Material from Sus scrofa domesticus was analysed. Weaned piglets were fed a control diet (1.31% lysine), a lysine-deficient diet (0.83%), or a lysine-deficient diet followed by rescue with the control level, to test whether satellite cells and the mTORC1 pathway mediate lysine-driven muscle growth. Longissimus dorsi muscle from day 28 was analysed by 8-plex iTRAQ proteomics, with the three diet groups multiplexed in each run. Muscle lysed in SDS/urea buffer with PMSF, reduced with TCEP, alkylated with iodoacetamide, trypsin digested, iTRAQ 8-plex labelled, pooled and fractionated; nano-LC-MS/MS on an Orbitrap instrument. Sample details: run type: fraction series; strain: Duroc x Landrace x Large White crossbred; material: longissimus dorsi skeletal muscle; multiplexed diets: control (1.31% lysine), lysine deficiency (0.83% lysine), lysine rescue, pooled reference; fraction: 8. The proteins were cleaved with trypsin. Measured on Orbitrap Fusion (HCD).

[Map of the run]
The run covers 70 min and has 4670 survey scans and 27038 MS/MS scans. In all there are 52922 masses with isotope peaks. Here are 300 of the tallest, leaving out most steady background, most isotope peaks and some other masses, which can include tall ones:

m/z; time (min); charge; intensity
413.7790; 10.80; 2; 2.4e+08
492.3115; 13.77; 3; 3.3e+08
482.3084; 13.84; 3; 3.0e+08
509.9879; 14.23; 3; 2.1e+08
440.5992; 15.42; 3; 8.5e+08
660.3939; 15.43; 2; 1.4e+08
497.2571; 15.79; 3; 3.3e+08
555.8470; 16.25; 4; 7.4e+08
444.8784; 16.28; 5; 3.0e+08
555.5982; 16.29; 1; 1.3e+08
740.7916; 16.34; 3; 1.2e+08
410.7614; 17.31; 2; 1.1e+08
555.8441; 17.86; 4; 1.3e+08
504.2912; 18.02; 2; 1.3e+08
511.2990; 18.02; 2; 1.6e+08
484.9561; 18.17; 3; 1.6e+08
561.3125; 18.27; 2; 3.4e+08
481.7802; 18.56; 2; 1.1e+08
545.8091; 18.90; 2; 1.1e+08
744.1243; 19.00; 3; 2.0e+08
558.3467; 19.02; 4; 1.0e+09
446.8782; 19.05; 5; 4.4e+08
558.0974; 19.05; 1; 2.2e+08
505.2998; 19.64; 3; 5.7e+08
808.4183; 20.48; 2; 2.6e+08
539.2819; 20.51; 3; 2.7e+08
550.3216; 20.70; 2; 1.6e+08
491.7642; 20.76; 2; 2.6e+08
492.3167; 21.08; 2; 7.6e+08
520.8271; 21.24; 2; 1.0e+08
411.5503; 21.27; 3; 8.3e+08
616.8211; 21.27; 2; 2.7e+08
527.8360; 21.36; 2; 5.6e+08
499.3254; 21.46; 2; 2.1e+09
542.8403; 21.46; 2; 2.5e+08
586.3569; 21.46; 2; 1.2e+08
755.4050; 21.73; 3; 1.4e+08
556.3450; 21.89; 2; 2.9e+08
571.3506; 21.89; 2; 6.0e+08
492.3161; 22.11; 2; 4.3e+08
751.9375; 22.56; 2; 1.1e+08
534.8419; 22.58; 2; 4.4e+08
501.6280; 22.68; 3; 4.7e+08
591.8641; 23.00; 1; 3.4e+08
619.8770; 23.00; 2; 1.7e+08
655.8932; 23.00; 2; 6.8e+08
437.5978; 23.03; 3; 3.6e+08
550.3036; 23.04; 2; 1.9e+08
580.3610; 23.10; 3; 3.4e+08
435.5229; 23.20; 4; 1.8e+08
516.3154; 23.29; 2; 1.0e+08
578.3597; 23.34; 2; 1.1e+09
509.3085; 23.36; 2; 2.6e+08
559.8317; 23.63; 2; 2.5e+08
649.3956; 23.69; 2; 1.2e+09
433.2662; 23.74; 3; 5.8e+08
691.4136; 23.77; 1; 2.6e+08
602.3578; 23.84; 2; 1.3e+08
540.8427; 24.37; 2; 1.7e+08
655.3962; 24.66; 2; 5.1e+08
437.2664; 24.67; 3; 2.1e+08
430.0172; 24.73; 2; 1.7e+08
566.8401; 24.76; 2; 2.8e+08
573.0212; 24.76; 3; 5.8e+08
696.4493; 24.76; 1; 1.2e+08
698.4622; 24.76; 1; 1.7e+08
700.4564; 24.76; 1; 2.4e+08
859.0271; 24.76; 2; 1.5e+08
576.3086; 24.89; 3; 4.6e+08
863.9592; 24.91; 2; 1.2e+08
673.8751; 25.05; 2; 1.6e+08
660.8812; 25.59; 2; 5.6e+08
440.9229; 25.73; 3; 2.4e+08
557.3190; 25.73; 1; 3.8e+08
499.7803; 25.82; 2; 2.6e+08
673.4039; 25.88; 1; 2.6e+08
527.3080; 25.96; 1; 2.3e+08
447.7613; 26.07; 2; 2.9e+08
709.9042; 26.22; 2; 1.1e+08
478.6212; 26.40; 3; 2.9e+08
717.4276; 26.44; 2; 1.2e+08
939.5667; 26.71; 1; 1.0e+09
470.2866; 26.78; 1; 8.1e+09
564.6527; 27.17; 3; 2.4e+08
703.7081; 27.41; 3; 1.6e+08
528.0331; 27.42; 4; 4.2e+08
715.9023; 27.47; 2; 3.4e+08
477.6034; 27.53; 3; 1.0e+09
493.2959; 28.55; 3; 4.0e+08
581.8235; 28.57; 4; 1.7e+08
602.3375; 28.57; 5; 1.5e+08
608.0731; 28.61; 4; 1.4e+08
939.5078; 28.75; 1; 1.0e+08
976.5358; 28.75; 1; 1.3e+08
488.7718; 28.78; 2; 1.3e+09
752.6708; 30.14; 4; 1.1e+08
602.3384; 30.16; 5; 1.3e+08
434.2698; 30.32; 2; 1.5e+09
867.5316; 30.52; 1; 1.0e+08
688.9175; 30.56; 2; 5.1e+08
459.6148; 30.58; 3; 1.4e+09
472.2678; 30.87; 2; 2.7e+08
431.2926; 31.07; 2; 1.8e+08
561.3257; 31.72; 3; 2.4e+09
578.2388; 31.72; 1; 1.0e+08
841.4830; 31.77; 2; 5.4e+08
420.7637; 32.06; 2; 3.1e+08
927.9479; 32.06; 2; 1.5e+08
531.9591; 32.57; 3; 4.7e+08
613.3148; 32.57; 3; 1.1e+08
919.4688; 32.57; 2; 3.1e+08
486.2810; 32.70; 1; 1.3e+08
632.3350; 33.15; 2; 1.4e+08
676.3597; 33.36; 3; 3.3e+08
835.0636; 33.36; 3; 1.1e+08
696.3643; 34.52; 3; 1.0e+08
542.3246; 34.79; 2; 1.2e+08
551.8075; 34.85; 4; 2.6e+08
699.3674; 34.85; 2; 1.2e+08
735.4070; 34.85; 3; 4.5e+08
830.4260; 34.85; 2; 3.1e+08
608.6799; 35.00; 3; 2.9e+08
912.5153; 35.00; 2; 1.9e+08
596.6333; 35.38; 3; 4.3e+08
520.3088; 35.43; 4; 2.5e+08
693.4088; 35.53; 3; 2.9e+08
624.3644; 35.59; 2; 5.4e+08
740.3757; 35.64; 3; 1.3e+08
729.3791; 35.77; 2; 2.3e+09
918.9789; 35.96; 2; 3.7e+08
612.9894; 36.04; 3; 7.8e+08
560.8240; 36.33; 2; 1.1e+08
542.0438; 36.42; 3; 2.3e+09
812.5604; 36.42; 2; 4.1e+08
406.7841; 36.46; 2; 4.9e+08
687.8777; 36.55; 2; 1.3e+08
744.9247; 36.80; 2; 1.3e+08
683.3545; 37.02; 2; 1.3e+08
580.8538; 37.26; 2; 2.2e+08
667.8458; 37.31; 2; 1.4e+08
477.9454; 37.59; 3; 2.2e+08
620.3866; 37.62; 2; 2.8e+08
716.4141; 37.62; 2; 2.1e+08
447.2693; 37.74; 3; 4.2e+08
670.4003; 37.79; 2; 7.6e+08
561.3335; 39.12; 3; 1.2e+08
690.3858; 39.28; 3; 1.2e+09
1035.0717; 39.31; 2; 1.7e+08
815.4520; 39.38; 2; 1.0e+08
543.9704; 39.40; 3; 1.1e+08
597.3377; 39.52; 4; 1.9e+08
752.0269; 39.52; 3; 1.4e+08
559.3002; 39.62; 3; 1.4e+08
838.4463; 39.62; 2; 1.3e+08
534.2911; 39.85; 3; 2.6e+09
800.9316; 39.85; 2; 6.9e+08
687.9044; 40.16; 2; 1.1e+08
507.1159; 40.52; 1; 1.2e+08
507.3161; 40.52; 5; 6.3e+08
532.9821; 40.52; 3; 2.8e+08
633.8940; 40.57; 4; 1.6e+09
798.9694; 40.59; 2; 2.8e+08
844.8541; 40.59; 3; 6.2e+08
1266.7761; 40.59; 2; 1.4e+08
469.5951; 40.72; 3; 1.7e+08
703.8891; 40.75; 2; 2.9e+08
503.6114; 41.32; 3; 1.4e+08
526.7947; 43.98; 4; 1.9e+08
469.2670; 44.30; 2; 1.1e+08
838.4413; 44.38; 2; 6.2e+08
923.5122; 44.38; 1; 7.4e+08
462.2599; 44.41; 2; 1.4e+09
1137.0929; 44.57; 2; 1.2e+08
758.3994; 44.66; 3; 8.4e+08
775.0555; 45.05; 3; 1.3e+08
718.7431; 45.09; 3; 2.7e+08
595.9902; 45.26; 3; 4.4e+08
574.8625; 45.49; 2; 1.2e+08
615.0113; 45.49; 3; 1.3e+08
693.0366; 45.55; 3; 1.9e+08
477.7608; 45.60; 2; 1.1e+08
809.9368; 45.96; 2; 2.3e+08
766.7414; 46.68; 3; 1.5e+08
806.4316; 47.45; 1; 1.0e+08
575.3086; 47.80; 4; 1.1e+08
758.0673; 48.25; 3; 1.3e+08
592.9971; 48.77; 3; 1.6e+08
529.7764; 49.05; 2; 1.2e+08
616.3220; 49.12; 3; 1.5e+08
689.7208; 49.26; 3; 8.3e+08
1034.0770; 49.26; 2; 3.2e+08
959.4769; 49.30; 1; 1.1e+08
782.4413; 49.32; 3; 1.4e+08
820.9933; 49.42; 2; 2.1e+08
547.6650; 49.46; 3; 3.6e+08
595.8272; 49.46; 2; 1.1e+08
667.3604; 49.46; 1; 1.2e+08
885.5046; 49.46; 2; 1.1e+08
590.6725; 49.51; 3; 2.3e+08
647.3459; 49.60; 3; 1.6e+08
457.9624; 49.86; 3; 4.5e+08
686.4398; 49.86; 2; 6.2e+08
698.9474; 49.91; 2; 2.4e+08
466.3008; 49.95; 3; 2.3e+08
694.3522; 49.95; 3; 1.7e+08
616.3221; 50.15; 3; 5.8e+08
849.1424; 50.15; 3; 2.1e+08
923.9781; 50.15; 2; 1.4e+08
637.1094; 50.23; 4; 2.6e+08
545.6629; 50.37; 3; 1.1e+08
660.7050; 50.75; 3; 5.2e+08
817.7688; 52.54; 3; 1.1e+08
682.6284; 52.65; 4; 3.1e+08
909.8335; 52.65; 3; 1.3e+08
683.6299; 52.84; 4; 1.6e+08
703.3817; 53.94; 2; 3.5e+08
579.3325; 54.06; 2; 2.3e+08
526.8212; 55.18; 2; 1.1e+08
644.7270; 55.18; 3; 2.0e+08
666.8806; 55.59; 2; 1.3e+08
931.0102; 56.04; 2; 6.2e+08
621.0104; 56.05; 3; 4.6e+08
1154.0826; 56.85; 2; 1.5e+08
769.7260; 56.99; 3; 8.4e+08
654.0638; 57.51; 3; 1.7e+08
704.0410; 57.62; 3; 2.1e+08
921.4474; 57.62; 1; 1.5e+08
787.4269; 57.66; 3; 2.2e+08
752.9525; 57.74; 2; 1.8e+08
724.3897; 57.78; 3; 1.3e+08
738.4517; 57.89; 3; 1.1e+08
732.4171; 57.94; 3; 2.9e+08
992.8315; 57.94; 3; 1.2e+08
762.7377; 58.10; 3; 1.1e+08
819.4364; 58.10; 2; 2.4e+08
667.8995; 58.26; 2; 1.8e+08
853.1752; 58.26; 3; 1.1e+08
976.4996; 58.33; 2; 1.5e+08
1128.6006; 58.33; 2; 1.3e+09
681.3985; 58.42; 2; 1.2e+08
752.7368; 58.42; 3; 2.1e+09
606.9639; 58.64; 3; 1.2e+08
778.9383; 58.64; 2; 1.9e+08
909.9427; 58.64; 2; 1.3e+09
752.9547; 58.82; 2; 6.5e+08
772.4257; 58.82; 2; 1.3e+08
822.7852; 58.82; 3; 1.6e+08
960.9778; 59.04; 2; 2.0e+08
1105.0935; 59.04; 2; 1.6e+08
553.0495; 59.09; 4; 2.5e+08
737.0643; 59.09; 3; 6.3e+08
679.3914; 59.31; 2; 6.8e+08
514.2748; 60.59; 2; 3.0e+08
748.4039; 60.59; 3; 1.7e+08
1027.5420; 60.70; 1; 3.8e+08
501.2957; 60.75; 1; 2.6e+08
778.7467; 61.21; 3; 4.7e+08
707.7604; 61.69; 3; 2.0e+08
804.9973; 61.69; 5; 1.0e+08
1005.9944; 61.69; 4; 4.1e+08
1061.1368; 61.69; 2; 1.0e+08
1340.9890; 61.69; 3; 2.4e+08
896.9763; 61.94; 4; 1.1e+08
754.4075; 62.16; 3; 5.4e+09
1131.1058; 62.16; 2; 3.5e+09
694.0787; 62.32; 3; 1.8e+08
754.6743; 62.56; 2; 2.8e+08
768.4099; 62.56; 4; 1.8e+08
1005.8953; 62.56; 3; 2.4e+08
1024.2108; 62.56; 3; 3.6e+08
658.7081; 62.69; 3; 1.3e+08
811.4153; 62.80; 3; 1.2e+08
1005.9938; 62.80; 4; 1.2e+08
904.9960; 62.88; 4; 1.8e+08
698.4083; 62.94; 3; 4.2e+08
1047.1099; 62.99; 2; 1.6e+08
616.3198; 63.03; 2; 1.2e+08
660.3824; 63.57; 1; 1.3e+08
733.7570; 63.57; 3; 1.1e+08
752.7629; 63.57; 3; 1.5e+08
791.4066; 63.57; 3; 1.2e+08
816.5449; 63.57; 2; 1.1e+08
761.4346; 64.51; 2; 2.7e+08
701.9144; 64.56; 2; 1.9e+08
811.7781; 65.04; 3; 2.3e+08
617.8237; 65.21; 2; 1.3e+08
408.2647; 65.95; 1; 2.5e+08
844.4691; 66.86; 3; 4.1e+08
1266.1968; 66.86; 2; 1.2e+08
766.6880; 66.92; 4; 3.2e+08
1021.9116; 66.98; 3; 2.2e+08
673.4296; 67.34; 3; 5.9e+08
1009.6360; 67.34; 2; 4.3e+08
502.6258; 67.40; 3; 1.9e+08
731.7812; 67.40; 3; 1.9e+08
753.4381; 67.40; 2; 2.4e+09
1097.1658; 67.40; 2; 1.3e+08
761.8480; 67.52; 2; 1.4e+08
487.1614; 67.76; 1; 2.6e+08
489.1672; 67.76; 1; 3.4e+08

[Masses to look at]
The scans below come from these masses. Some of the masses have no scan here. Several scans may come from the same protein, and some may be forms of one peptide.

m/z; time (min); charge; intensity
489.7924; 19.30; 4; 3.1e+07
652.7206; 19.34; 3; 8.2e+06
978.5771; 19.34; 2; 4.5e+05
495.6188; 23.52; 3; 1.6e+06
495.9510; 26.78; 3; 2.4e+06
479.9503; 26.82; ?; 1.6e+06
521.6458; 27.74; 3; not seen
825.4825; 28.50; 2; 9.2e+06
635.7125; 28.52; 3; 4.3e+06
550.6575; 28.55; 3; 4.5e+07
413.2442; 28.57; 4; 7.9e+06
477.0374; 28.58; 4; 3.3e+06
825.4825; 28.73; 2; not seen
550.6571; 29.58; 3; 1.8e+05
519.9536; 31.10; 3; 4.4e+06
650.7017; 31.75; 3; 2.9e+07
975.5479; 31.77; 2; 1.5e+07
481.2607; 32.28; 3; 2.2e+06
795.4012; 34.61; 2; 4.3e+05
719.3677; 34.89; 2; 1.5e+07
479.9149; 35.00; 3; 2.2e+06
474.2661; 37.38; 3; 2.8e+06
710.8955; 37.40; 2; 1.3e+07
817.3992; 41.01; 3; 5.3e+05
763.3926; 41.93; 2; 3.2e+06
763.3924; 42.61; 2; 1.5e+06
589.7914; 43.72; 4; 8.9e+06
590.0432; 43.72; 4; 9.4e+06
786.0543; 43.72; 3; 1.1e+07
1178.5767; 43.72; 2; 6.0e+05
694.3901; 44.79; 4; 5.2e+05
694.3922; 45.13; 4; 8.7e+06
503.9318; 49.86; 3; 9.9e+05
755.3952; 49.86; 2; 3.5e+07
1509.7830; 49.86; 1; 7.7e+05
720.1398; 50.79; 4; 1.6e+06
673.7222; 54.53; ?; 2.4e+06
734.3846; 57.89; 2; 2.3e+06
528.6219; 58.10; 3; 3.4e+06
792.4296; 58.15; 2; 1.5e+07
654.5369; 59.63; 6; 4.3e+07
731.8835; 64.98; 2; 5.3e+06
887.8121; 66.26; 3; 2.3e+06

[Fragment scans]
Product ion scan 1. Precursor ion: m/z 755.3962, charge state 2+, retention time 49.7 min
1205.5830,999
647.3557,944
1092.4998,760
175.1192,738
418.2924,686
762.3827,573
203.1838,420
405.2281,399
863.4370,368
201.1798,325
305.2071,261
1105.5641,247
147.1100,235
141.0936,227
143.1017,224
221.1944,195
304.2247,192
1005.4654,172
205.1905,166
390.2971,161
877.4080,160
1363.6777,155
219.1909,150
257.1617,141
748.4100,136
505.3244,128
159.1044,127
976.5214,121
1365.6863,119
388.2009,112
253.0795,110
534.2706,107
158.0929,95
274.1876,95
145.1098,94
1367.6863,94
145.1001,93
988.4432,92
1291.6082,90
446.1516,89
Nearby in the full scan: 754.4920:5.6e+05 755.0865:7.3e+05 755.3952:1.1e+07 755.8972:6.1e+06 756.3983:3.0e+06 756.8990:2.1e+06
What each peak is: 175.1192 [y1], 274.1876 [y2], 405.2281 [y3], 534.2706 [y4], 647.3557 [y5], 762.3827 [y6], 877.4080 [y7], 1005.4654 [y8], 1092.4998 [y9], 418.2924 [b1], 505.3244 [b2], 748.4100 [b4], 863.4370 [b5], 976.5214 [b6], 1105.5641 [b7], 158.0929 [y1-NH3], 257.1617 [y2-NH3], 388.2009 [y3-NH3], 988.4432 [y8-NH3], 390.2971 [a1], 446.1516 [int SQDD]
Candidates: {"(itraq8)-LSQDDLEMVR": 0.99}
From: Titin (A0A480SN35)

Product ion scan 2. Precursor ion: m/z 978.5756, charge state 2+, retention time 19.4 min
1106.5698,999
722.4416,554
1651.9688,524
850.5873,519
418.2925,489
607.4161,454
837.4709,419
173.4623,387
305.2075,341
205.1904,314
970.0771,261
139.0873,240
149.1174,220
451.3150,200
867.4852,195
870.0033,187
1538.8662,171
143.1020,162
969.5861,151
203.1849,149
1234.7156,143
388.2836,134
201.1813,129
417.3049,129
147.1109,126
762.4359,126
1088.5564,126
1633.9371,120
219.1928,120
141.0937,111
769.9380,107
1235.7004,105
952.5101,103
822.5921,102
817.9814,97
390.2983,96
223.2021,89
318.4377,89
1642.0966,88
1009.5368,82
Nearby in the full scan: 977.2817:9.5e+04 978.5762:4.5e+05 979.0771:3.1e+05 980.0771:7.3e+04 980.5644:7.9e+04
What each peak is: 451.3150 [y1], 607.4161 [y2], 722.4416 [y3], 837.4709 [y4], 1106.5698 [y7], 1538.8662 [y8], 769.9380 [y8++], 418.2925 [b1], 850.5873 [b2], 1234.7156 [b6], 1088.5564 [y7-H2O], 390.2983 [a1], 822.5921 [a2], 969.5861 [prec-H2O++], 970.0771 [prec-NH3++]
Candidates: {"(itraq8)-IK(itraq8)PGDDDRK(itraq8)": 0.99}
From: Titin (A0A480SN35)

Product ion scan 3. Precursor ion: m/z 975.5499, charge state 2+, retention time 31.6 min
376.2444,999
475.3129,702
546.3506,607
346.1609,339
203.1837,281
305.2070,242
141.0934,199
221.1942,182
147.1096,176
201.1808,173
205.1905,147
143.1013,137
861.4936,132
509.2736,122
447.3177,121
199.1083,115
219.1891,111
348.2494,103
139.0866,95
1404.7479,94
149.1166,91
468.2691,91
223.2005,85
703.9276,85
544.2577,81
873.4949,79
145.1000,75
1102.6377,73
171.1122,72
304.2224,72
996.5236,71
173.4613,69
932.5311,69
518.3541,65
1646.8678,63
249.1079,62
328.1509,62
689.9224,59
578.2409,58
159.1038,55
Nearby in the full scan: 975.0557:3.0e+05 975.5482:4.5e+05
What each peak is: 249.1079 [y2], 346.1609 [y3], 544.2577 [y5], 1404.7479 [y10], 376.2444 [b1], 475.3129 [b2], 546.3506 [b3], 873.4949 [b6], 703.9276 [b8++], 328.1509 [y3-H2O], 348.2494 [a1], 447.3177 [a2], 518.3541 [a3], 171.1122 [int VA], 199.1083 [int PT], 861.4936 [int PTETK(itraq8)]
Candidates: {"(itraq8)-AVAPTETK(itraq8)PTPTE": 0.99}
From: Titin (A0A480SN35)

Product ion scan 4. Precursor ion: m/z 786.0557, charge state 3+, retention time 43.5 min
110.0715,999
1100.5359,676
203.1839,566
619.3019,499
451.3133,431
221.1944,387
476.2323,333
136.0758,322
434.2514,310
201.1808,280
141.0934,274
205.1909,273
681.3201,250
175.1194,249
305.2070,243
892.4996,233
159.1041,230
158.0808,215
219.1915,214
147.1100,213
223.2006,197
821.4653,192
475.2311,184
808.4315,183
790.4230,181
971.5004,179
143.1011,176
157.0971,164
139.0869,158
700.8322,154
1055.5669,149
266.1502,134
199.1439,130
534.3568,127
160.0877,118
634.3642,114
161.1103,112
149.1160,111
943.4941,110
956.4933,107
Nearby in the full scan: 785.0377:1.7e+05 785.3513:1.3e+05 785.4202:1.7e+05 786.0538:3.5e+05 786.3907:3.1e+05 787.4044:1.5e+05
What each peak is: 451.3133 [y1], 956.4933 [y6], 434.2514 [b1], 634.3642 [b3], 808.4315 [b5], 971.5004 [b6], 1100.5359 [b7], 619.3019 [b8++], 700.8322 [b9++], 534.3568 [y2-CH4SO], 821.4653 [y5-CH4SO], 892.4996 [y6-CH4SO], 1055.5669 [y7-CH4SO], 790.4230 [b5-H2O], 943.4941 [a6], 110.0715 [imm H], 136.0758 [imm Y]
Candidates: {"(itraq8)-ESLSSYEHYASAEM(ox)K(itraq8)": 0.99}
From: Titin (A0A480SN35)

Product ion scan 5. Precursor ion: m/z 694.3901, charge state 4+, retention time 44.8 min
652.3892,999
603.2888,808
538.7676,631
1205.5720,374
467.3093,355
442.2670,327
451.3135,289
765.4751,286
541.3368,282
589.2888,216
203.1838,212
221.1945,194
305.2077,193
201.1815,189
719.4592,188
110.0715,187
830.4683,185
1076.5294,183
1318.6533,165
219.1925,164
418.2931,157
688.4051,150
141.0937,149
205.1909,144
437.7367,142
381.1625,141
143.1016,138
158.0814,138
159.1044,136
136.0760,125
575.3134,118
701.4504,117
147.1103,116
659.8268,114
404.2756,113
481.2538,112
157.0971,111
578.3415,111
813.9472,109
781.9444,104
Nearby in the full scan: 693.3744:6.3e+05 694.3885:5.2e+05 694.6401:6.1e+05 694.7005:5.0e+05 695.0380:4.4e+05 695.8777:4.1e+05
What each peak is: 451.3135 [y1], 813.9472 [y11++], 575.3134 [y12+++], 418.2931 [b1], 719.4592 [b4], 781.9444 [y11-CH4SO++], 701.4504 [b4-H2O], 110.0715 [imm H]
Candidates: {"(itraq8)-LTVTPHPPPTDTTLRPM(ox)FK(itraq8) with an M+1 precursor": 0.50, "(itraq8)-LTVTPHPPP(ox)TDTTLRPMFK(itraq8) with an M+1 precursor": 0.10, "(itraq8)-LTVTPHPPPTDTTLRP(ox)MFK(itraq8) with an M+1 precursor": 0.10, "something unlisted": 0.30}
The site of the modification is ambiguous.
From: Titin (A0A480SN35), if the peptide is right

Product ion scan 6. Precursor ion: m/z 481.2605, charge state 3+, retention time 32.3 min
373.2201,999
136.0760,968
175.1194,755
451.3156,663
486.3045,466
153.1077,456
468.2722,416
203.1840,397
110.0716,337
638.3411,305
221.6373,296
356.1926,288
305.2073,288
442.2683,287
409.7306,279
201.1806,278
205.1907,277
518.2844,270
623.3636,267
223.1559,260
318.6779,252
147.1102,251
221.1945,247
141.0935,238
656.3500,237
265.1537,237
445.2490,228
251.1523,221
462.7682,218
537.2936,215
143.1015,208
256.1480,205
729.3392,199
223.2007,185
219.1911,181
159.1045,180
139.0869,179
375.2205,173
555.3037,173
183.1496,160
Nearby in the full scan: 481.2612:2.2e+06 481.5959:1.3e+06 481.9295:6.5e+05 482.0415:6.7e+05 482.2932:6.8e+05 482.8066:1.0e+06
What each peak is: 175.1194 [y1], 373.2201 [y3], 486.3045 [y4], 623.3636 [y5], 468.2722 [b1], 555.3037 [b2], 356.1926 [y3-NH3], 537.2936 [b2-H2O], 638.3411 [b3-H2O], 223.1559 [int HI-CO], 251.1523 [int HI], 110.0716 [imm H], 136.0760 [imm Y]
Candidates: {"(itraq8)-YSTYHIPTR": 0.98}
From: Titin (A0A480SN35)

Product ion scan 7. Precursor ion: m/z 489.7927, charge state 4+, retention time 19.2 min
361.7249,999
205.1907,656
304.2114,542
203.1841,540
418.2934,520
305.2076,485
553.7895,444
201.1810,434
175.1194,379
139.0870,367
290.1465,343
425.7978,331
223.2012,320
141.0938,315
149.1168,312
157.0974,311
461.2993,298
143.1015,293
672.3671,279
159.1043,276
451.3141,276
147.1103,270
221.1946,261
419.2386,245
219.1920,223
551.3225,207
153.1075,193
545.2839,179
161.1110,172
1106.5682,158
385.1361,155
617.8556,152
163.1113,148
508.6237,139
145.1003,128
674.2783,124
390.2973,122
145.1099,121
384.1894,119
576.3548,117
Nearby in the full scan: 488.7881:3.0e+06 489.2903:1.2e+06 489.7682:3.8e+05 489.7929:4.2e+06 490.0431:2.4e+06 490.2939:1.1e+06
Same neutral mass as scan 2, in a different charge state and at about the same time. The peaks in common include that scan's b1, y1 and y7.
What each peak is: 451.3141 [y1], 304.2114 [y2++], 361.7249 [y3++], 419.2386 [y4++], 1106.5682 [y7], 553.7895 [y7++], 418.2934 [b1], 425.7978 [b2++], 617.8556 [b6++], 390.2973 [a1], 385.1361 [int PGDD]
Candidates: {"(itraq8)-IK(itraq8)PGDDDRK(itraq8)": 0.99}
From: Titin (A0A480SN35)

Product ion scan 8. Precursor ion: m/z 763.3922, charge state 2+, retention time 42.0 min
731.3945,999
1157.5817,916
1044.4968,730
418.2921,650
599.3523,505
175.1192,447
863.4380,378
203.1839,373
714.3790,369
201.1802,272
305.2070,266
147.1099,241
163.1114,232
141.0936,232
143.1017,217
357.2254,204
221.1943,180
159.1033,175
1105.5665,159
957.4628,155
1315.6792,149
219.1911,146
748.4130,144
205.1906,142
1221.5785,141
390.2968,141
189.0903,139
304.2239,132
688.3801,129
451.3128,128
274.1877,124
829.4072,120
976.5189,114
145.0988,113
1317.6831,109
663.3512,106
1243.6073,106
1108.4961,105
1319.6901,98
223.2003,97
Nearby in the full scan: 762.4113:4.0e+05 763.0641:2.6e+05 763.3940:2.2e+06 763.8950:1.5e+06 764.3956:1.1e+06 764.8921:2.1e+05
Relative to scan 1, this peptide measures about 15.99 Da heavier. Recurring here: that scan's b1, b4, b5, b6, b7, y1 and y2. Moved by the same mass: that scan's y5 to 663.3512, y9 to 1108.4961.
What each peak is: 175.1192 [y1], 274.1877 [y2], 663.3512 [y5], 1108.4961 [y9], 418.2921 [b1], 748.4130 [b4], 863.4380 [b5], 976.5189 [b6], 1105.5665 [b7], 357.2254 [y3-CH4SO], 599.3523 [y5-CH4SO], 714.3790 [y6-CH4SO], 829.4072 [y7-CH4SO], 957.4628 [y8-CH4SO], 1044.4968 [y9-CH4SO], 731.3945 [b4-NH3], 390.2968 [a1]
Candidates: {"(itraq8)-LSQDDLEM(ox)VR": 0.99}
From: Titin (A0A480SN35)

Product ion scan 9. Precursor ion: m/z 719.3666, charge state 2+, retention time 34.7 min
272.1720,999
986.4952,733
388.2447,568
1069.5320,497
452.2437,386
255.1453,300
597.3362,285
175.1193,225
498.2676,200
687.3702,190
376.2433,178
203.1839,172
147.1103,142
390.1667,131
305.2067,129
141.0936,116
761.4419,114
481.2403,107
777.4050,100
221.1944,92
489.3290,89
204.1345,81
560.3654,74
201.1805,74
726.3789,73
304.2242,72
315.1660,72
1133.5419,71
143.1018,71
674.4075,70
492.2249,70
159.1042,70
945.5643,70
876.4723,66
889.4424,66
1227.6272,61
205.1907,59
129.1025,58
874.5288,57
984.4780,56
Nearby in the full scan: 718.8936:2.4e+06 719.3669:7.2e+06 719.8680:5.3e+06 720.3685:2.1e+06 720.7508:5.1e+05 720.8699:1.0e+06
What each peak is: 175.1193 [y1], 272.1720 [y2], 498.2676 [y4], 597.3362 [y5], 726.3789 [y6], 889.4424 [y7], 986.4952 [y8], 452.2437 [b1], 255.1453 [y2-NH3], 481.2403 [y4-NH3], 777.4050 [b4-CH4SO], 876.4723 [b5-CH4SO], 687.3702 [prec-CH4SO++], 390.1667 [int PYE]
Candidates: {"(itraq8)-M(ox)PYEVPEPR": 0.99}
From: Titin (A0A480SN35)

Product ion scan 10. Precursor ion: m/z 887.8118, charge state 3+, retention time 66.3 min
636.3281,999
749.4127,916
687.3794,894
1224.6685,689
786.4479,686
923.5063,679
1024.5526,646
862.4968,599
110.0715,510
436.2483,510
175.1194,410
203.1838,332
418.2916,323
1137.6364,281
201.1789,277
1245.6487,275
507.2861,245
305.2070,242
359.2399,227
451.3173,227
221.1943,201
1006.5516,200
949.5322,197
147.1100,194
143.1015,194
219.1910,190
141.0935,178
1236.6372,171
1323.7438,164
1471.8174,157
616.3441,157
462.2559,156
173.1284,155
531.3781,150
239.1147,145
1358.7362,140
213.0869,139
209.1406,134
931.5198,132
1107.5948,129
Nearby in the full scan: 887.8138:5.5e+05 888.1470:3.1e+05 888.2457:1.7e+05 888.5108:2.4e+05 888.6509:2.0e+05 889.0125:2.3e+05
What each peak is: 175.1194 [y1], 359.2399 [y3], 616.3441 [y5], 687.3794 [y6], 786.4479 [y7], 923.5063 [y8], 462.2559 [y8++], 1024.5526 [y9], 1137.6364 [y10], 1224.6685 [y11], 1323.7438 [y12], 436.2483 [b1], 507.2861 [b2], 636.3281 [b3], 749.4127 [b4], 862.4968 [b5], 949.5322 [b6], 1006.5516 [b7], 1107.5948 [b8], 1236.6372 [b9], 931.5198 [b6-H2O], 239.1147 [int TH], 110.0715 [imm H]
Candidates: {"(itraq8)-MAEILSGTETVSLTHVAQEALR with an M+1 precursor": 0.99}
From: Titin (A0A480SN35)

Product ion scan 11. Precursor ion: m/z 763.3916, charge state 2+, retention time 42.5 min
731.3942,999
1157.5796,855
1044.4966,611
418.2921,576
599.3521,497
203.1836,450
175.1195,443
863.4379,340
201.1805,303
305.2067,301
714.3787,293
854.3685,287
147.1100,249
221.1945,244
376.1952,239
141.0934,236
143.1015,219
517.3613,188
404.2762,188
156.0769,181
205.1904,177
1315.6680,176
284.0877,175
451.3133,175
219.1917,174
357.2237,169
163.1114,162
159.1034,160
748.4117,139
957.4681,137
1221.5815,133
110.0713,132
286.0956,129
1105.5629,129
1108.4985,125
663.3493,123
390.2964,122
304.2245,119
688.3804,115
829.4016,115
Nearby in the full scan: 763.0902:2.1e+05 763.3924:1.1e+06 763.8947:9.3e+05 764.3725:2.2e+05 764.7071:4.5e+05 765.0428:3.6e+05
The same precursor as scan 8 and at about the same time. Recurring here: scan 8's b1, b4, b5, b7, y1, y5 and y9.
What each peak is: 175.1195 [y1], 663.3493 [y5], 1108.4985 [y9], 418.2921 [b1], 748.4117 [b4], 863.4379 [b5], 1105.5629 [b7], 357.2237 [y3-CH4SO], 599.3521 [y5-CH4SO], 714.3787 [y6-CH4SO], 829.4016 [y7-CH4SO], 1044.4966 [y9-CH4SO], 731.3942 [b4-NH3], 390.2964 [a1]
Candidates: {"(itraq8)-LSQDDLEM(ox)VR": 0.99}
From: Titin (A0A480SN35)

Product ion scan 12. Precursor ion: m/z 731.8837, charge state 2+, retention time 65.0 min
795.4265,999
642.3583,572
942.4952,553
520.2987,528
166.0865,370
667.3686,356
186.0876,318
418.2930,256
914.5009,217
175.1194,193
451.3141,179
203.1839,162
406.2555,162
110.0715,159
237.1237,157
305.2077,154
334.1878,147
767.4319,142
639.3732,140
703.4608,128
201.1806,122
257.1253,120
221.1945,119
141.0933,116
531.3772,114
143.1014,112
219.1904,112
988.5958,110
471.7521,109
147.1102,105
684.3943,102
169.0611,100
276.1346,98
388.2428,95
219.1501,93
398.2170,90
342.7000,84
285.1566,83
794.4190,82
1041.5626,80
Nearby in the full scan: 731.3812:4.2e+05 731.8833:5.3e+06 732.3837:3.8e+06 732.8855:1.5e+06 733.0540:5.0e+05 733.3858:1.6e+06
What each peak is: 166.0865 [y1], 237.1237 [y2], 406.2555 [b1], 520.2987 [b2], 667.3686 [b3], 795.4265 [b4], 942.4952 [b5], 1041.5626 [b6], 639.3732 [a3], 767.4319 [a4], 914.5009 [a5], 186.0876 [int GQ], 257.1253 [int GQA], 276.1346 [int FQ], 285.1566 [int VGQ]
Candidates: {"(itraq8)-TNFQFVGQAF": 0.99}
From: Titin (A0A480SN35)

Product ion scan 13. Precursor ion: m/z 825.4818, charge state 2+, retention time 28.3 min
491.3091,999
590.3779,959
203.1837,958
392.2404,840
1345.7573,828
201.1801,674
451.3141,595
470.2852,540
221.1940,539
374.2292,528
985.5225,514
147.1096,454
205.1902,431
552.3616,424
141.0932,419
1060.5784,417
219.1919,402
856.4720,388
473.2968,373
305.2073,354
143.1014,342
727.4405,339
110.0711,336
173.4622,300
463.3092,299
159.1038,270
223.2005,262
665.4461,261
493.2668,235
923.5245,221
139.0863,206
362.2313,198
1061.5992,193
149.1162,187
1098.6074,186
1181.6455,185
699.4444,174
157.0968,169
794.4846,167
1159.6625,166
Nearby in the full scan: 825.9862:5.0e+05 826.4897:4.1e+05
What each peak is: 451.3141 [y1], 552.3616 [y2], 665.4461 [y3], 794.4846 [y4], 923.5245 [y5], 1060.5784 [y6], 1159.6625 [y7], 392.2404 [b1], 491.3091 [b2], 590.3779 [b3], 727.4405 [b4], 856.4720 [b5], 985.5225 [b6], 493.2668 [b6++], 1098.6074 [b7], 473.2968 [b2-H2O], 1181.6455 [b8-H2O], 463.3092 [a2], 699.4444 [a4], 110.0711 [imm H]
Candidates: {"(itraq8)-SVVHEEITK(itraq8)": 0.99}
From: Titin (A0A480SN35)

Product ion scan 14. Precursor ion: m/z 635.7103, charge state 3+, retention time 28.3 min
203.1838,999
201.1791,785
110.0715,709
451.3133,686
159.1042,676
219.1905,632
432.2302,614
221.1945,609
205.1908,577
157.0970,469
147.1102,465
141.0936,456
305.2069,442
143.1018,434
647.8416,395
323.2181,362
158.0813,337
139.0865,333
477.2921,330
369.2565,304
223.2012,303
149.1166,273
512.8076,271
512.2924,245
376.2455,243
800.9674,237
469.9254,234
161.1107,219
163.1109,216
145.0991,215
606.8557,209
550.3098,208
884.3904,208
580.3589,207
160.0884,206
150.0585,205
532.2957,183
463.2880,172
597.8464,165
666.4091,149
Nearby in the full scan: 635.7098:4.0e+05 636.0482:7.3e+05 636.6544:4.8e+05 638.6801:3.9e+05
What each peak is: 451.3133 [y1], 580.3589 [y2], 369.2565 [b1++], 477.2921 [b3++], 512.8076 [b4++], 606.8557 [b6++], 532.2957 [y7-H2O++], 597.8464 [b6-H2O++], 305.2069 [intact tag]
Candidates: {"(itraq8)-K(itraq8)SEATSLEK(itraq8)": 0.90}
From: Titin (A0A480SN35)

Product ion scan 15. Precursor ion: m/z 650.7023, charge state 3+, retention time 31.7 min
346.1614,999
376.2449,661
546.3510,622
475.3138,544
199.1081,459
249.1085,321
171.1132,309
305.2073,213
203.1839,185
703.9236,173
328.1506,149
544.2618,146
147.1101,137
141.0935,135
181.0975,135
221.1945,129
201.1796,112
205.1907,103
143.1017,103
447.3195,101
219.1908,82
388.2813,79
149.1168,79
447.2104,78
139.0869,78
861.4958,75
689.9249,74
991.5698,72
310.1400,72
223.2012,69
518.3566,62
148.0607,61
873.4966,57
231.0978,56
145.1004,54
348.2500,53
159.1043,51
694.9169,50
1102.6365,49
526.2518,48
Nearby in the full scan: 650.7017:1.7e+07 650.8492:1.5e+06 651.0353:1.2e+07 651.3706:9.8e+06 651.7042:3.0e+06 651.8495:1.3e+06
The same neutral mass as scan 3, at another charge and at about the same time. Recurring here: that scan's b1, b2, b3, b6, b8++, y2, y3 and y5.
What each peak is: 148.0607 [y1], 249.1085 [y2], 346.1614 [y3], 447.2104 [y4], 544.2618 [y5], 376.2449 [b1], 475.3138 [b2], 546.3510 [b3], 873.4966 [b6], 703.9236 [b8++], 231.0978 [y2-H2O], 328.1506 [y3-H2O], 526.2518 [y5-H2O], 694.9169 [b8-H2O++], 348.2500 [a1], 447.3195 [a2], 518.3566 [a3], 171.1132 [int VA], 181.0975 [int PT-H2O], 199.1081 [int PT], 861.4958 [int PTETK(itraq8)]
Candidates: {"(itraq8)-AVAPTETK(itraq8)PTPTE": 0.99}
From: Titin (A0A480SN35)

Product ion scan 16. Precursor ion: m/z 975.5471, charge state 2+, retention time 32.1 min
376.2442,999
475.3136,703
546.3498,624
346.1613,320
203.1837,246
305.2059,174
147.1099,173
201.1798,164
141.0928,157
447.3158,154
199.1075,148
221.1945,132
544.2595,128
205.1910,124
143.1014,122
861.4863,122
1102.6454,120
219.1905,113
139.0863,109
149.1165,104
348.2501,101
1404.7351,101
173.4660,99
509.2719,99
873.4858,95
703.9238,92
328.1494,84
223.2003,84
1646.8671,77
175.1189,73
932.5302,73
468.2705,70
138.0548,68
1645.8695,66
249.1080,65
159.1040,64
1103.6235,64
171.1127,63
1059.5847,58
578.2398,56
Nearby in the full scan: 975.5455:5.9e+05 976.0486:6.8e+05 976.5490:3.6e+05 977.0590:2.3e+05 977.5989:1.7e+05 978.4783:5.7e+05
The same neutral mass as scan 15, in a different charge state and at about the same time. Recurring here: scan 15's b1, b2, b3, b6, b8++, y2, y3 and y5.
What each peak is: 249.1080 [y2], 346.1613 [y3], 544.2595 [y5], 1404.7351 [y10], 376.2442 [b1], 475.3136 [b2], 546.3498 [b3], 873.4858 [b6], 703.9238 [b8++], 328.1494 [y3-H2O], 1059.5847 [y7-H2O], 348.2501 [a1], 447.3158 [a2], 171.1127 [int VA], 199.1075 [int PT], 861.4863 [int PTETK(itraq8)]
Candidates: {"(itraq8)-AVAPTETK(itraq8)PTPTE": 0.99}
From: Titin (A0A480SN35)

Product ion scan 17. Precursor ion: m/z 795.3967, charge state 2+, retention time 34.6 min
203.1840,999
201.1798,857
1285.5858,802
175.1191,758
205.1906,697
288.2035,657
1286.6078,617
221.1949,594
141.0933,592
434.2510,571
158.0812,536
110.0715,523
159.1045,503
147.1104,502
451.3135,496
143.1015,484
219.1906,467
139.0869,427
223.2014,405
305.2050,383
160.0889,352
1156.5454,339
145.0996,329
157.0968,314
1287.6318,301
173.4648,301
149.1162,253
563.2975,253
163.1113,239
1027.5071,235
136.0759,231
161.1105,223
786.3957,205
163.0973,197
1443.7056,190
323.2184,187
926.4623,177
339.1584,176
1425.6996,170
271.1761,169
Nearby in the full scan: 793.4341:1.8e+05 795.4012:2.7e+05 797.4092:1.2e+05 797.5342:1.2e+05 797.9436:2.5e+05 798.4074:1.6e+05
What each peak is: 175.1191 [y1], 288.2035 [y2], 926.4623 [y8], 1027.5071 [y9], 1156.5454 [y10], 434.2510 [b1], 563.2975 [b2], 271.1761 [y2-NH3], 786.3957 [prec-H2O++], 136.0759 [imm Y]
Candidates: {"(itraq8)-EETSTSYAELR": 0.99}
From: Titin (A0A480SN35)

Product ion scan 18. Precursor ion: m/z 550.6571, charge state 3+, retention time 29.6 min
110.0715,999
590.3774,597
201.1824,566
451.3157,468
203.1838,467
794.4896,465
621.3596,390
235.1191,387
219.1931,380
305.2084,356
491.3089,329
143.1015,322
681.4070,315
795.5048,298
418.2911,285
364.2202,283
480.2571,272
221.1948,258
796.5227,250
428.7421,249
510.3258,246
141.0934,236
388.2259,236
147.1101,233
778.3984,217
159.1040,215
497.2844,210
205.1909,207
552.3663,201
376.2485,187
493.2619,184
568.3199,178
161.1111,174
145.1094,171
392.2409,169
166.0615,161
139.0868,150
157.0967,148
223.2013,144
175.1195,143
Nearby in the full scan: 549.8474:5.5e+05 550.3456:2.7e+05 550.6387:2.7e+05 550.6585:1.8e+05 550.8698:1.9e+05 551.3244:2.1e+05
Same neutral mass as scan 13, at another charge. Recurring here: scan 13's b1, b2, b3, b6++, y1, y2 and y4.
What each peak is: 451.3157 [y1], 552.3663 [y2], 794.4896 [y4], 392.2409 [b1], 491.3089 [b2], 590.3774 [b3], 364.2202 [b4++], 428.7421 [b5++], 493.2619 [b6++], 621.3596 [y8-NH3++], 110.0715 [imm H], 305.2084 [intact tag]
Candidates: {"(itraq8)-SVVHEEITK(itraq8)": 0.99}
From: Titin (A0A480SN35)

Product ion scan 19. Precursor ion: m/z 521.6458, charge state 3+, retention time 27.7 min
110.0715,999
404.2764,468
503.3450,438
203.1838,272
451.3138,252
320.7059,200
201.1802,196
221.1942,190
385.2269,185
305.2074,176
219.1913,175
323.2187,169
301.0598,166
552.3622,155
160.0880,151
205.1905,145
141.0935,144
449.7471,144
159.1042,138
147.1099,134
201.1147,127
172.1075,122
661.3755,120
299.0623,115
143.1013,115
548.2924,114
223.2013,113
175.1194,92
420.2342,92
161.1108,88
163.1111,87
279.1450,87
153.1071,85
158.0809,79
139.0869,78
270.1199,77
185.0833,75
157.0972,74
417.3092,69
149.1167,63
Compared with scan 13, the neutral mass is about 87.03 Da lighter. Recurring here: that scan's y1 and y2. Shifted by that mass, divided by the ion's charge: scan 13's b2 to 404.2764 (b1 here), b3 to 503.3450 (b2 here), b6++ to 449.7471 (b5++ here).
What each peak is: 451.3138 [y1], 552.3622 [y2], 404.2764 [b1], 503.3450 [b2], 320.7059 [b3++], 385.2269 [b4++], 449.7471 [b5++], 110.0715 [imm H]
Candidates: {"(itraq8)-VVHEEITK(itraq8)": 0.99}
From: Titin (A0A480SN35)

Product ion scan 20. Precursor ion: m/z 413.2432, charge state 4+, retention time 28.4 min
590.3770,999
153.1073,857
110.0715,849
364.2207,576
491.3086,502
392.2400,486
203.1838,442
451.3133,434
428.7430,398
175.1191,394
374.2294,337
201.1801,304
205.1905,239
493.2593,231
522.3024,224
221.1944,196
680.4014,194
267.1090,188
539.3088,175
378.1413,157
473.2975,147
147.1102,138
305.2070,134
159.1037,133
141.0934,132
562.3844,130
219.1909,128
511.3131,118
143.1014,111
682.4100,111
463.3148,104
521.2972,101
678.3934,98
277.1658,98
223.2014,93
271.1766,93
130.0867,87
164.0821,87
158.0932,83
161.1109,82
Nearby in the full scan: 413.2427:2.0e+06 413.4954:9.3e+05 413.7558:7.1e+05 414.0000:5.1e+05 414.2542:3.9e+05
Same neutral mass as scan 13, in a different charge state and at about the same time. Recurring here: scan 13's b1, b2, b3, b6++ and y1.
What each peak is: 451.3133 [y1], 392.2400 [b1], 491.3086 [b2], 590.3770 [b3], 364.2207 [b4++], 428.7430 [b5++], 493.2593 [b6++], 473.2975 [b2-H2O], 463.3148 [a2], 562.3844 [a3], 110.0715 [imm H]
Candidates: {"(itraq8)-SVVHEEITK(itraq8)": 0.99}
From: Titin (A0A480SN35)

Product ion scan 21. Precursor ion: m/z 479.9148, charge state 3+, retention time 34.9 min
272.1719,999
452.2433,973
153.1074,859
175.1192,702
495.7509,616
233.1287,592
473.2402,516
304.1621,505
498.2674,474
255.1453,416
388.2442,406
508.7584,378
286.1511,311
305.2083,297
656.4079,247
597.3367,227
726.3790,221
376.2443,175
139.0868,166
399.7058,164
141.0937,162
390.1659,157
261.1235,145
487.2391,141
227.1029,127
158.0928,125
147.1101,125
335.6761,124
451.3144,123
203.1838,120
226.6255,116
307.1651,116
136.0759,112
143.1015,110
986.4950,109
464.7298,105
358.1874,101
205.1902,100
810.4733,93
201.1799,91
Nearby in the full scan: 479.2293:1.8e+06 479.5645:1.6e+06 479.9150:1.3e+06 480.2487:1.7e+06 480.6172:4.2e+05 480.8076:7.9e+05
The same neutral mass as scan 9, in a different charge state and at about the same time. Recurring here: scan 9's b1, y1, y2, y4, y5, y6 and y8.
What each peak is: 175.1192 [y1], 272.1719 [y2], 498.2674 [y4], 597.3367 [y5], 726.3790 [y6], 986.4950 [y8], 452.2433 [b1], 158.0928 [y1-NH3], 255.1453 [y2-NH3], 390.1659 [int PYE], 136.0759 [imm Y]
Candidates: {"(itraq8)-M(ox)PYEVPEPR": 0.99}
From: Titin (A0A480SN35)

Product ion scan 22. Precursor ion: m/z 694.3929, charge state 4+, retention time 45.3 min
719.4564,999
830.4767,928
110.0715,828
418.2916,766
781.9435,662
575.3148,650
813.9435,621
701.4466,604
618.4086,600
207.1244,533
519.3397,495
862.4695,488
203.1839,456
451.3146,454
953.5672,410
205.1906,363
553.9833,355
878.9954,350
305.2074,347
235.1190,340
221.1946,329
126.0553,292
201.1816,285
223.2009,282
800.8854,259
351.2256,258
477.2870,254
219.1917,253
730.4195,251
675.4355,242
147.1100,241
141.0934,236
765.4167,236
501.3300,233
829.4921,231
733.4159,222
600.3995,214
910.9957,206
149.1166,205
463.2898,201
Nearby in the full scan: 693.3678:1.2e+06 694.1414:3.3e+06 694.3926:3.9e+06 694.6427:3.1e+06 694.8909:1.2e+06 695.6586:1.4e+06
What each peak is: 451.3146 [y1], 765.4167 [y10++], 813.9435 [y11++], 862.4695 [y12++], 575.3148 [y12+++], 910.9957 [y13++], 418.2916 [b1], 519.3397 [b2], 618.4086 [b3], 719.4564 [b4], 953.5672 [b6], 477.2870 [b6++], 733.4159 [y10-CH4SO++], 781.9435 [y11-CH4SO++], 878.9954 [y13-CH4SO++], 501.3300 [b2-H2O], 600.3995 [b3-H2O], 701.4466 [b4-H2O], 207.1244 [int PH-CO], 235.1190 [int PH], 110.0715 [imm H]
Candidates: {"(itraq8)-LTVTPHPPPTDTTLRPM(ox)FK(itraq8) with an M+1 precursor": 0.75, "(itraq8)-LTVTPHPPPTDTTLRP(ox)MFK(itraq8) with an M+1 precursor": 0.20}
The site of the modification is ambiguous.
From: Titin (A0A480SN35)

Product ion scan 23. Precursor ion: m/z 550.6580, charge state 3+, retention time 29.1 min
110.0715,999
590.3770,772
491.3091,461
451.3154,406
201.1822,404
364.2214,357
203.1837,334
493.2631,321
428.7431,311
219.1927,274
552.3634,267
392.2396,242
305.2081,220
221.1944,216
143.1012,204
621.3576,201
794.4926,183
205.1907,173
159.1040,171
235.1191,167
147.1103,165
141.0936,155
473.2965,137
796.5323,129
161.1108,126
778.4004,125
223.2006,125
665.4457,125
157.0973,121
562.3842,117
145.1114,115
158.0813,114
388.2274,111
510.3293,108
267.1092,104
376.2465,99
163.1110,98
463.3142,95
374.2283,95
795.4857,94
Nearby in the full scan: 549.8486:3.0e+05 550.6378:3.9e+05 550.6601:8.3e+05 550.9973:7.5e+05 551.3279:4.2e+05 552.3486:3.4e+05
Same precursor as scan 18 and at about the same time. Recurring here: that scan's b2, b3, b4++, b5++, b6++, y1, y2 and y4.
What each peak is: 451.3154 [y1], 552.3634 [y2], 665.4457 [y3], 794.4926 [y4], 392.2396 [b1], 491.3091 [b2], 590.3770 [b3], 364.2214 [b4++], 428.7431 [b5++], 493.2631 [b6++], 621.3576 [y8-NH3++], 473.2965 [b2-H2O], 463.3142 [a2], 562.3842 [a3], 267.1092 [int HE], 110.0715 [imm H], 305.2081 [intact tag]
Candidates: {"(itraq8)-SVVHEEITK(itraq8)": 0.99}
From: Titin (A0A480SN35)

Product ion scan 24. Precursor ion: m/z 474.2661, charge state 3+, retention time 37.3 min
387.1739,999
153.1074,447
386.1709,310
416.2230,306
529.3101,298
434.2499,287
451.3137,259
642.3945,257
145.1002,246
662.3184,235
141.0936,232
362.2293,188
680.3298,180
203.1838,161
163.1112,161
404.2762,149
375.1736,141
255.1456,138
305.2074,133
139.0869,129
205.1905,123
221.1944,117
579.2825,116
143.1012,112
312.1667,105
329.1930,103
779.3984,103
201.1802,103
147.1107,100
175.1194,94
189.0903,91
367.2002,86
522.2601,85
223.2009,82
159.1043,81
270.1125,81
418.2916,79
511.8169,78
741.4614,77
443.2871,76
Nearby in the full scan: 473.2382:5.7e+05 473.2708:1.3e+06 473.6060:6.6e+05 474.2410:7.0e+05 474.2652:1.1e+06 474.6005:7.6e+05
What each peak is: 175.1194 [y1], 329.1930 [y3], 416.2230 [y4], 529.3101 [y5], 642.3945 [y6], 741.4614 [y7], 362.2293 [b1], 522.2601 [b2], 579.2825 [b3], 680.3298 [b4], 779.3984 [b5], 255.1456 [y2-NH3], 312.1667 [y3-NH3], 662.3184 [b4-H2O]
Candidates: {"(itraq8)-GC(cam)GTVLLSGPR": 0.99}
From: Large ribosomal subunit protein eL18 (RPL18, Q95342)

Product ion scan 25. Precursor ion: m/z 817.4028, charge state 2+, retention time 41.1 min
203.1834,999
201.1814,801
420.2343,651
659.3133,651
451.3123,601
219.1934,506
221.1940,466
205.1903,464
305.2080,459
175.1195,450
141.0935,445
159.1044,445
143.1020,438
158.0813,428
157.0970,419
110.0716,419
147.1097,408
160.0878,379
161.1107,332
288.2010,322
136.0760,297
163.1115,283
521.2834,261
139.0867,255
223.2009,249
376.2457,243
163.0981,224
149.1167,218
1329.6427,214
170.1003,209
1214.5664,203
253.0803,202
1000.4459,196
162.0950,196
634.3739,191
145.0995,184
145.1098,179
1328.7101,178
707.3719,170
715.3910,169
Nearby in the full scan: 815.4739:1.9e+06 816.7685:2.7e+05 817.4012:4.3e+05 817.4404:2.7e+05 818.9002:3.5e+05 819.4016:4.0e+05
What each peak is: 175.1195 [y1], 659.3133 [y5], 1000.4459 [y8], 1214.5664 [y10], 420.2343 [b1], 521.2834 [b2], 634.3739 [b3], 136.0760 [imm Y]
Candidates: {"(itraq8)-DTLPEDTGYYR": 0.70, "something unlisted": 0.30}
From: Titin (A0A480SN35), if the peptide is right

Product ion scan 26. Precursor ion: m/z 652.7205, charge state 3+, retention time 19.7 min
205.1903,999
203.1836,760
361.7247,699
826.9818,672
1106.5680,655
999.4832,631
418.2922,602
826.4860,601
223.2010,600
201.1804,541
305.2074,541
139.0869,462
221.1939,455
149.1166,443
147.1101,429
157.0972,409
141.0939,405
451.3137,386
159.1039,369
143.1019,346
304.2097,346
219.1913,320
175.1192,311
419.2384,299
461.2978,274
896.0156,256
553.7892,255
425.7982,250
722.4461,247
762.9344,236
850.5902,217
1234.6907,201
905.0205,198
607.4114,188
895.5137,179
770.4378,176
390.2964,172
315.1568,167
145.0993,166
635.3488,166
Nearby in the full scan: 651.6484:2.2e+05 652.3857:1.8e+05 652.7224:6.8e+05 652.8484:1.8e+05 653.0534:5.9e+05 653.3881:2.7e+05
The same neutral mass as scan 7, at another charge and at about the same time. Recurring here: that scan's b1, b2++, y1, y2++, y3++, y4++, y7 and y7++.
What each peak is: 451.3137 [y1], 607.4114 [y2], 304.2097 [y2++], 722.4461 [y3], 361.7247 [y3++], 419.2384 [y4++], 1106.5680 [y7], 553.7892 [y7++], 418.2922 [b1], 850.5902 [b2], 425.7982 [b2++], 390.2964 [a1], 305.2074 [intact tag]
Candidates: {"(itraq8)-IK(itraq8)PGDDDRK(itraq8)": 0.99}
From: Titin (A0A480SN35)

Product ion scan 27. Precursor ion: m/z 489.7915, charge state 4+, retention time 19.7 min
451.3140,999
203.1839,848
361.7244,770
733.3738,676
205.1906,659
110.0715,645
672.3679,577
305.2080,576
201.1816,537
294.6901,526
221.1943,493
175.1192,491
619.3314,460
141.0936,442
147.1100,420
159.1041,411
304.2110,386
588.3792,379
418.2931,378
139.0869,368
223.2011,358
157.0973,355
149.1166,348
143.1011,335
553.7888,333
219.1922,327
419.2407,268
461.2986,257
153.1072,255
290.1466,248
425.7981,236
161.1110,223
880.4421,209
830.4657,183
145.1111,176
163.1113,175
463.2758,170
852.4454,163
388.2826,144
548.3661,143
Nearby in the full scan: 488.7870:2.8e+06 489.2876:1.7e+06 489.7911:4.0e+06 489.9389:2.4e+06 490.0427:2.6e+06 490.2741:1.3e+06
Same neutral mass as scan 26, in a different charge state and at about the same time. Recurring here: that scan's b1, b2++, y1, y2++, y3++, y4++ and y7++.
What each peak is: 451.3140 [y1], 304.2110 [y2++], 361.7244 [y3++], 419.2407 [y4++], 553.7888 [y7++], 418.2931 [b1], 425.7981 [b2++], 305.2080 [intact tag]
Candidates: {"(itraq8)-IK(itraq8)PGDDDRK(itraq8)": 0.99}
From: Titin (A0A480SN35)

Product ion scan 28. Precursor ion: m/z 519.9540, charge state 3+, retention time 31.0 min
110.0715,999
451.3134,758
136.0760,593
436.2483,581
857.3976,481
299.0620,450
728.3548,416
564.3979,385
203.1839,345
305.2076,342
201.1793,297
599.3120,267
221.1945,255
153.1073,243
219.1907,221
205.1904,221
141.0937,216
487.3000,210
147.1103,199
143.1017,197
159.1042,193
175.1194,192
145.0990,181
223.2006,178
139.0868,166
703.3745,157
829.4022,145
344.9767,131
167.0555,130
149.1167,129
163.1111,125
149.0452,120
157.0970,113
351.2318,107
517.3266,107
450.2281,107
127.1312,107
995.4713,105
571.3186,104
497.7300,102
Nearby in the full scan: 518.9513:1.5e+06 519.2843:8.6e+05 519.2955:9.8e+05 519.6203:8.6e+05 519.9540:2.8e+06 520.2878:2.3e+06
What each peak is: 451.3134 [y1], 564.3979 [y2], 351.2318 [y3++], 436.2483 [b1], 599.3120 [b2], 728.3548 [b3], 857.3976 [b4], 497.7300 [b5++], 571.3186 [a2], 829.4022 [a4], 110.0715 [imm H], 136.0760 [imm Y], 305.2076 [intact tag]
Candidates: {"(itraq8)-MYEEHLK(itraq8)": 0.99}
From: Enhancer of rudimentary homolog (A0A4X1TZH0)

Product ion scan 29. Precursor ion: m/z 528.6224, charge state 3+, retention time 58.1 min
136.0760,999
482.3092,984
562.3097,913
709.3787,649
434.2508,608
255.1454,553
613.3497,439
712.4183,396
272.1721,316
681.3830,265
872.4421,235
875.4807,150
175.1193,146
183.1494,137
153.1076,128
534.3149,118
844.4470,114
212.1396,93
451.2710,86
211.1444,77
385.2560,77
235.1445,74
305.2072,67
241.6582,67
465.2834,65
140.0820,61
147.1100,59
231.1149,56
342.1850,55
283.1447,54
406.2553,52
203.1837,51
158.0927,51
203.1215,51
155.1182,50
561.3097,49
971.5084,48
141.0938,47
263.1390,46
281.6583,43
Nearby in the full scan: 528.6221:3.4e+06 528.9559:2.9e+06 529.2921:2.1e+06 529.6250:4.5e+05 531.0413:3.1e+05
What each peak is: 175.1193 [y1], 272.1721 [y2], 385.2560 [y3], 482.3092 [y4], 241.6582 [y4++], 613.3497 [y5], 712.4183 [y6], 875.4807 [y7], 434.2508 [b1], 562.3097 [b2], 709.3787 [b3], 872.4421 [b4], 971.5084 [b5], 158.0927 [y1-NH3], 255.1454 [y2-NH3], 465.2834 [y4-NH3], 534.3149 [a2], 681.3830 [a3], 844.4470 [a4], 183.1494 [int PL-CO], 203.1215 [int VM-CO], 211.1444 [int PL], 231.1149 [int VM], 235.1445 [int YV-CO], 263.1390 [int YV], 342.1850 [int MPL], 136.0760 [imm Y]
Candidates: {"(itraq8)-EQFYVMPLPR": 0.99}
From: Titin (A0A480SN35)

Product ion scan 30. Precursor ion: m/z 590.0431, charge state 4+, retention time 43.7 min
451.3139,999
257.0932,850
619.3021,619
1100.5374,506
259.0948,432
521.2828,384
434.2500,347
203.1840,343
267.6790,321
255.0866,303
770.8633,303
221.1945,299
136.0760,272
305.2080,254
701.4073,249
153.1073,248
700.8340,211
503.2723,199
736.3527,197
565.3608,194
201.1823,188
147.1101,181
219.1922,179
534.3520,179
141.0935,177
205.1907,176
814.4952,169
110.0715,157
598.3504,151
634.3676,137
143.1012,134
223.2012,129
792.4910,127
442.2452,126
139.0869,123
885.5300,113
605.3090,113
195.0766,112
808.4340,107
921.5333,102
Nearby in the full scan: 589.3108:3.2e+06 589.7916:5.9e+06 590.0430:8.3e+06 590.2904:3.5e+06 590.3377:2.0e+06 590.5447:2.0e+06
What each peak is: 451.3139 [y1], 598.3504 [y2], 434.2500 [b1], 521.2828 [b2], 634.3676 [b3], 808.4340 [b5], 1100.5374 [b7], 619.3021 [b8++], 700.8340 [b9++], 736.3527 [b10++], 534.3520 [y2-CH4SO], 503.2723 [b2-H2O], 770.8633 [b11-H2O++], 110.0715 [imm H], 136.0760 [imm Y]
Candidates: {"(itraq8)-ESLSSYEHYASAEM(ox)K(itraq8) with an M+1 precursor": 0.99}
From: Titin (A0A480SN35)

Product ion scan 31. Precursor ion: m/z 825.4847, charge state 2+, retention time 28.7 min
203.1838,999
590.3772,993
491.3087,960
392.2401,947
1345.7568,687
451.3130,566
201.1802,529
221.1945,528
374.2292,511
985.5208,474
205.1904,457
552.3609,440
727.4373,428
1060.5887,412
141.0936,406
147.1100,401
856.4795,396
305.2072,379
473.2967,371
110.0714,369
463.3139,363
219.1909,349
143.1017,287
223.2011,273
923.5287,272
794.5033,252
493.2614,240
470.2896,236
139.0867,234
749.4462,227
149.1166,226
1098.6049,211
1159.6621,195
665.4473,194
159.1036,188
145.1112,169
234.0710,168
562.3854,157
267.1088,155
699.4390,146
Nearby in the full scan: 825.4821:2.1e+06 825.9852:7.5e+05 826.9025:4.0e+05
The same neutral mass as scan 23, in a different charge state and at about the same time. Shared peaks include that scan's b1, b2, b3, b6++, y1, y2 and y3.
What each peak is: 451.3130 [y1], 552.3609 [y2], 665.4473 [y3], 923.5287 [y5], 1060.5887 [y6], 1159.6621 [y7], 392.2401 [b1], 491.3087 [b2], 590.3772 [b3], 727.4373 [b4], 856.4795 [b5], 985.5208 [b6], 493.2614 [b6++], 1098.6049 [b7], 473.2967 [b2-H2O], 463.3139 [a2], 562.3854 [a3], 699.4390 [a4], 267.1088 [int HE], 110.0714 [imm H]
Candidates: {"(itraq8)-SVVHEEITK(itraq8)": 0.99}
From: Titin (A0A480SN35)

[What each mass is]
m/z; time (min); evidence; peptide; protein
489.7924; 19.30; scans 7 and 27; (itraq8)-IK(itraq8)PGDDDRK(itraq8); Titin (A0A480SN35)
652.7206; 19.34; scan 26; (itraq8)-IK(itraq8)PGDDDRK(itraq8); Titin (A0A480SN35)
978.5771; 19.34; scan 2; (itraq8)-IK(itraq8)PGDDDRK(itraq8); Titin (A0A480SN35)
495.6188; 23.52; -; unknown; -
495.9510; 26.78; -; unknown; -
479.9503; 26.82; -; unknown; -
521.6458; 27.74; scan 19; (itraq8)-VVHEEITK(itraq8); Titin (A0A480SN35)
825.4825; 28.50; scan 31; (itraq8)-SVVHEEITK(itraq8); Titin (A0A480SN35)
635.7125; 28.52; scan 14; (itraq8)-K(itraq8)SEATSLEK(itraq8); Titin (A0A480SN35)
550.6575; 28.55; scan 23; (itraq8)-SVVHEEITK(itraq8); Titin (A0A480SN35)
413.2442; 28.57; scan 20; (itraq8)-SVVHEEITK(itraq8); Titin (A0A480SN35)
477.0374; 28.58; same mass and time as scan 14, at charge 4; (itraq8)-K(itraq8)SEATSLEK(itraq8); Titin (A0A480SN35)
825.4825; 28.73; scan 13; (itraq8)-SVVHEEITK(itraq8); Titin (A0A480SN35)
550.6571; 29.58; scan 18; (itraq8)-SVVHEEITK(itraq8); Titin (A0A480SN35)
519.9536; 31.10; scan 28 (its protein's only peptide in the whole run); (itraq8)-MYEEHLK(itraq8); Enhancer of rudimentary homolog (A0A4X1TZH0) (rests on one peptide)
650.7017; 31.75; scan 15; (itraq8)-AVAPTETK(itraq8)PTPTE; Titin (A0A480SN35)
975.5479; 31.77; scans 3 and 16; (itraq8)-AVAPTETK(itraq8)PTPTE; Titin (A0A480SN35)
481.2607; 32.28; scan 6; (itraq8)-YSTYHIPTR; Titin (A0A480SN35)
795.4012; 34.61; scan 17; (itraq8)-EETSTSYAELR; Titin (A0A480SN35)
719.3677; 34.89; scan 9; (itraq8)-M(ox)PYEVPEPR; Titin (A0A480SN35)
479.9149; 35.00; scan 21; (itraq8)-M(ox)PYEVPEPR; Titin (A0A480SN35)
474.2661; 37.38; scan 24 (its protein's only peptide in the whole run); (itraq8)-GC(cam)GTVLLSGPR; RPL18 (rests on one peptide)
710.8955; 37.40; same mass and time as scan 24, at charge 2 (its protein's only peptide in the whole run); (itraq8)-GC(cam)GTVLLSGPR; RPL18 (rests on one peptide)
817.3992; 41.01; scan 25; (itraq8)-DTLPEDTGYYR (uncertain); Titin (A0A480SN35), if the peptide is right
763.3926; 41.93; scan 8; (itraq8)-LSQDDLEM(ox)VR; Titin (A0A480SN35)
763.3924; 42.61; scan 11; (itraq8)-LSQDDLEM(ox)VR; Titin (A0A480SN35)
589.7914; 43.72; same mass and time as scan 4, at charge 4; (itraq8)-ESLSSYEHYASAEM(ox)K(itraq8); Titin (A0A480SN35)
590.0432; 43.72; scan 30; (itraq8)-ESLSSYEHYASAEM(ox)K(itraq8) with an M+1 precursor; Titin (A0A480SN35)
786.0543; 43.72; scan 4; (itraq8)-ESLSSYEHYASAEM(ox)K(itraq8); Titin (A0A480SN35)
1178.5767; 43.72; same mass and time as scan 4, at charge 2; (itraq8)-ESLSSYEHYASAEM(ox)K(itraq8); Titin (A0A480SN35)
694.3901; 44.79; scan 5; (itraq8)-LTVTPHPPPTDTTLRPM(ox)FK(itraq8) with an M+1 precursor (uncertain); Titin (A0A480SN35), if the peptide is right
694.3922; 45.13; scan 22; (itraq8)-LTVTPHPPPTDTTLRPM(ox)FK(itraq8) with an M+1 precursor (site uncertain); Titin (A0A480SN35)
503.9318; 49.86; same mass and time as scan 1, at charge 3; (itraq8)-LSQDDLEMVR; Titin (A0A480SN35)
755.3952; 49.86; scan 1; (itraq8)-LSQDDLEMVR; Titin (A0A480SN35)
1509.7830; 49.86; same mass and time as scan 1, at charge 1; (itraq8)-LSQDDLEMVR; Titin (A0A480SN35)
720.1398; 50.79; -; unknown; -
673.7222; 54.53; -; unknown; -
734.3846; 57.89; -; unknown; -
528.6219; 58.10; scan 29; (itraq8)-EQFYVMPLPR; Titin (A0A480SN35)
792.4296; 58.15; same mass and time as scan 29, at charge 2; (itraq8)-EQFYVMPLPR; Titin (A0A480SN35)
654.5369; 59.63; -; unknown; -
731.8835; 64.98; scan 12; (itraq8)-TNFQFVGQAF; Titin (A0A480SN35)
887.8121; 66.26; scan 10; (itraq8)-MAEILSGTETVSLTHVAQEALR with an M+1 precursor; Titin (A0A480SN35)

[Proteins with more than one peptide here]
- Scans 1, 2, 3, 4, 6, 7, 8, 9, 10, 11, 12, 13, 14, 15, 16, 17, 18, 19, 20, 21, 22, 23, 26, 27, 29, 30 and 31: 14 peptides of Titin (A0A480SN35). These scans cover residues 26505-26513, 26555-26573, 26690-26711, 26745-26753, 26808-26817, 26831-26840, 26935-26954, 27298-27312, 27472-27484, 27579-27588 and 27800-27817 of its 28113 residues. Scans 5 and 25 may belong here too.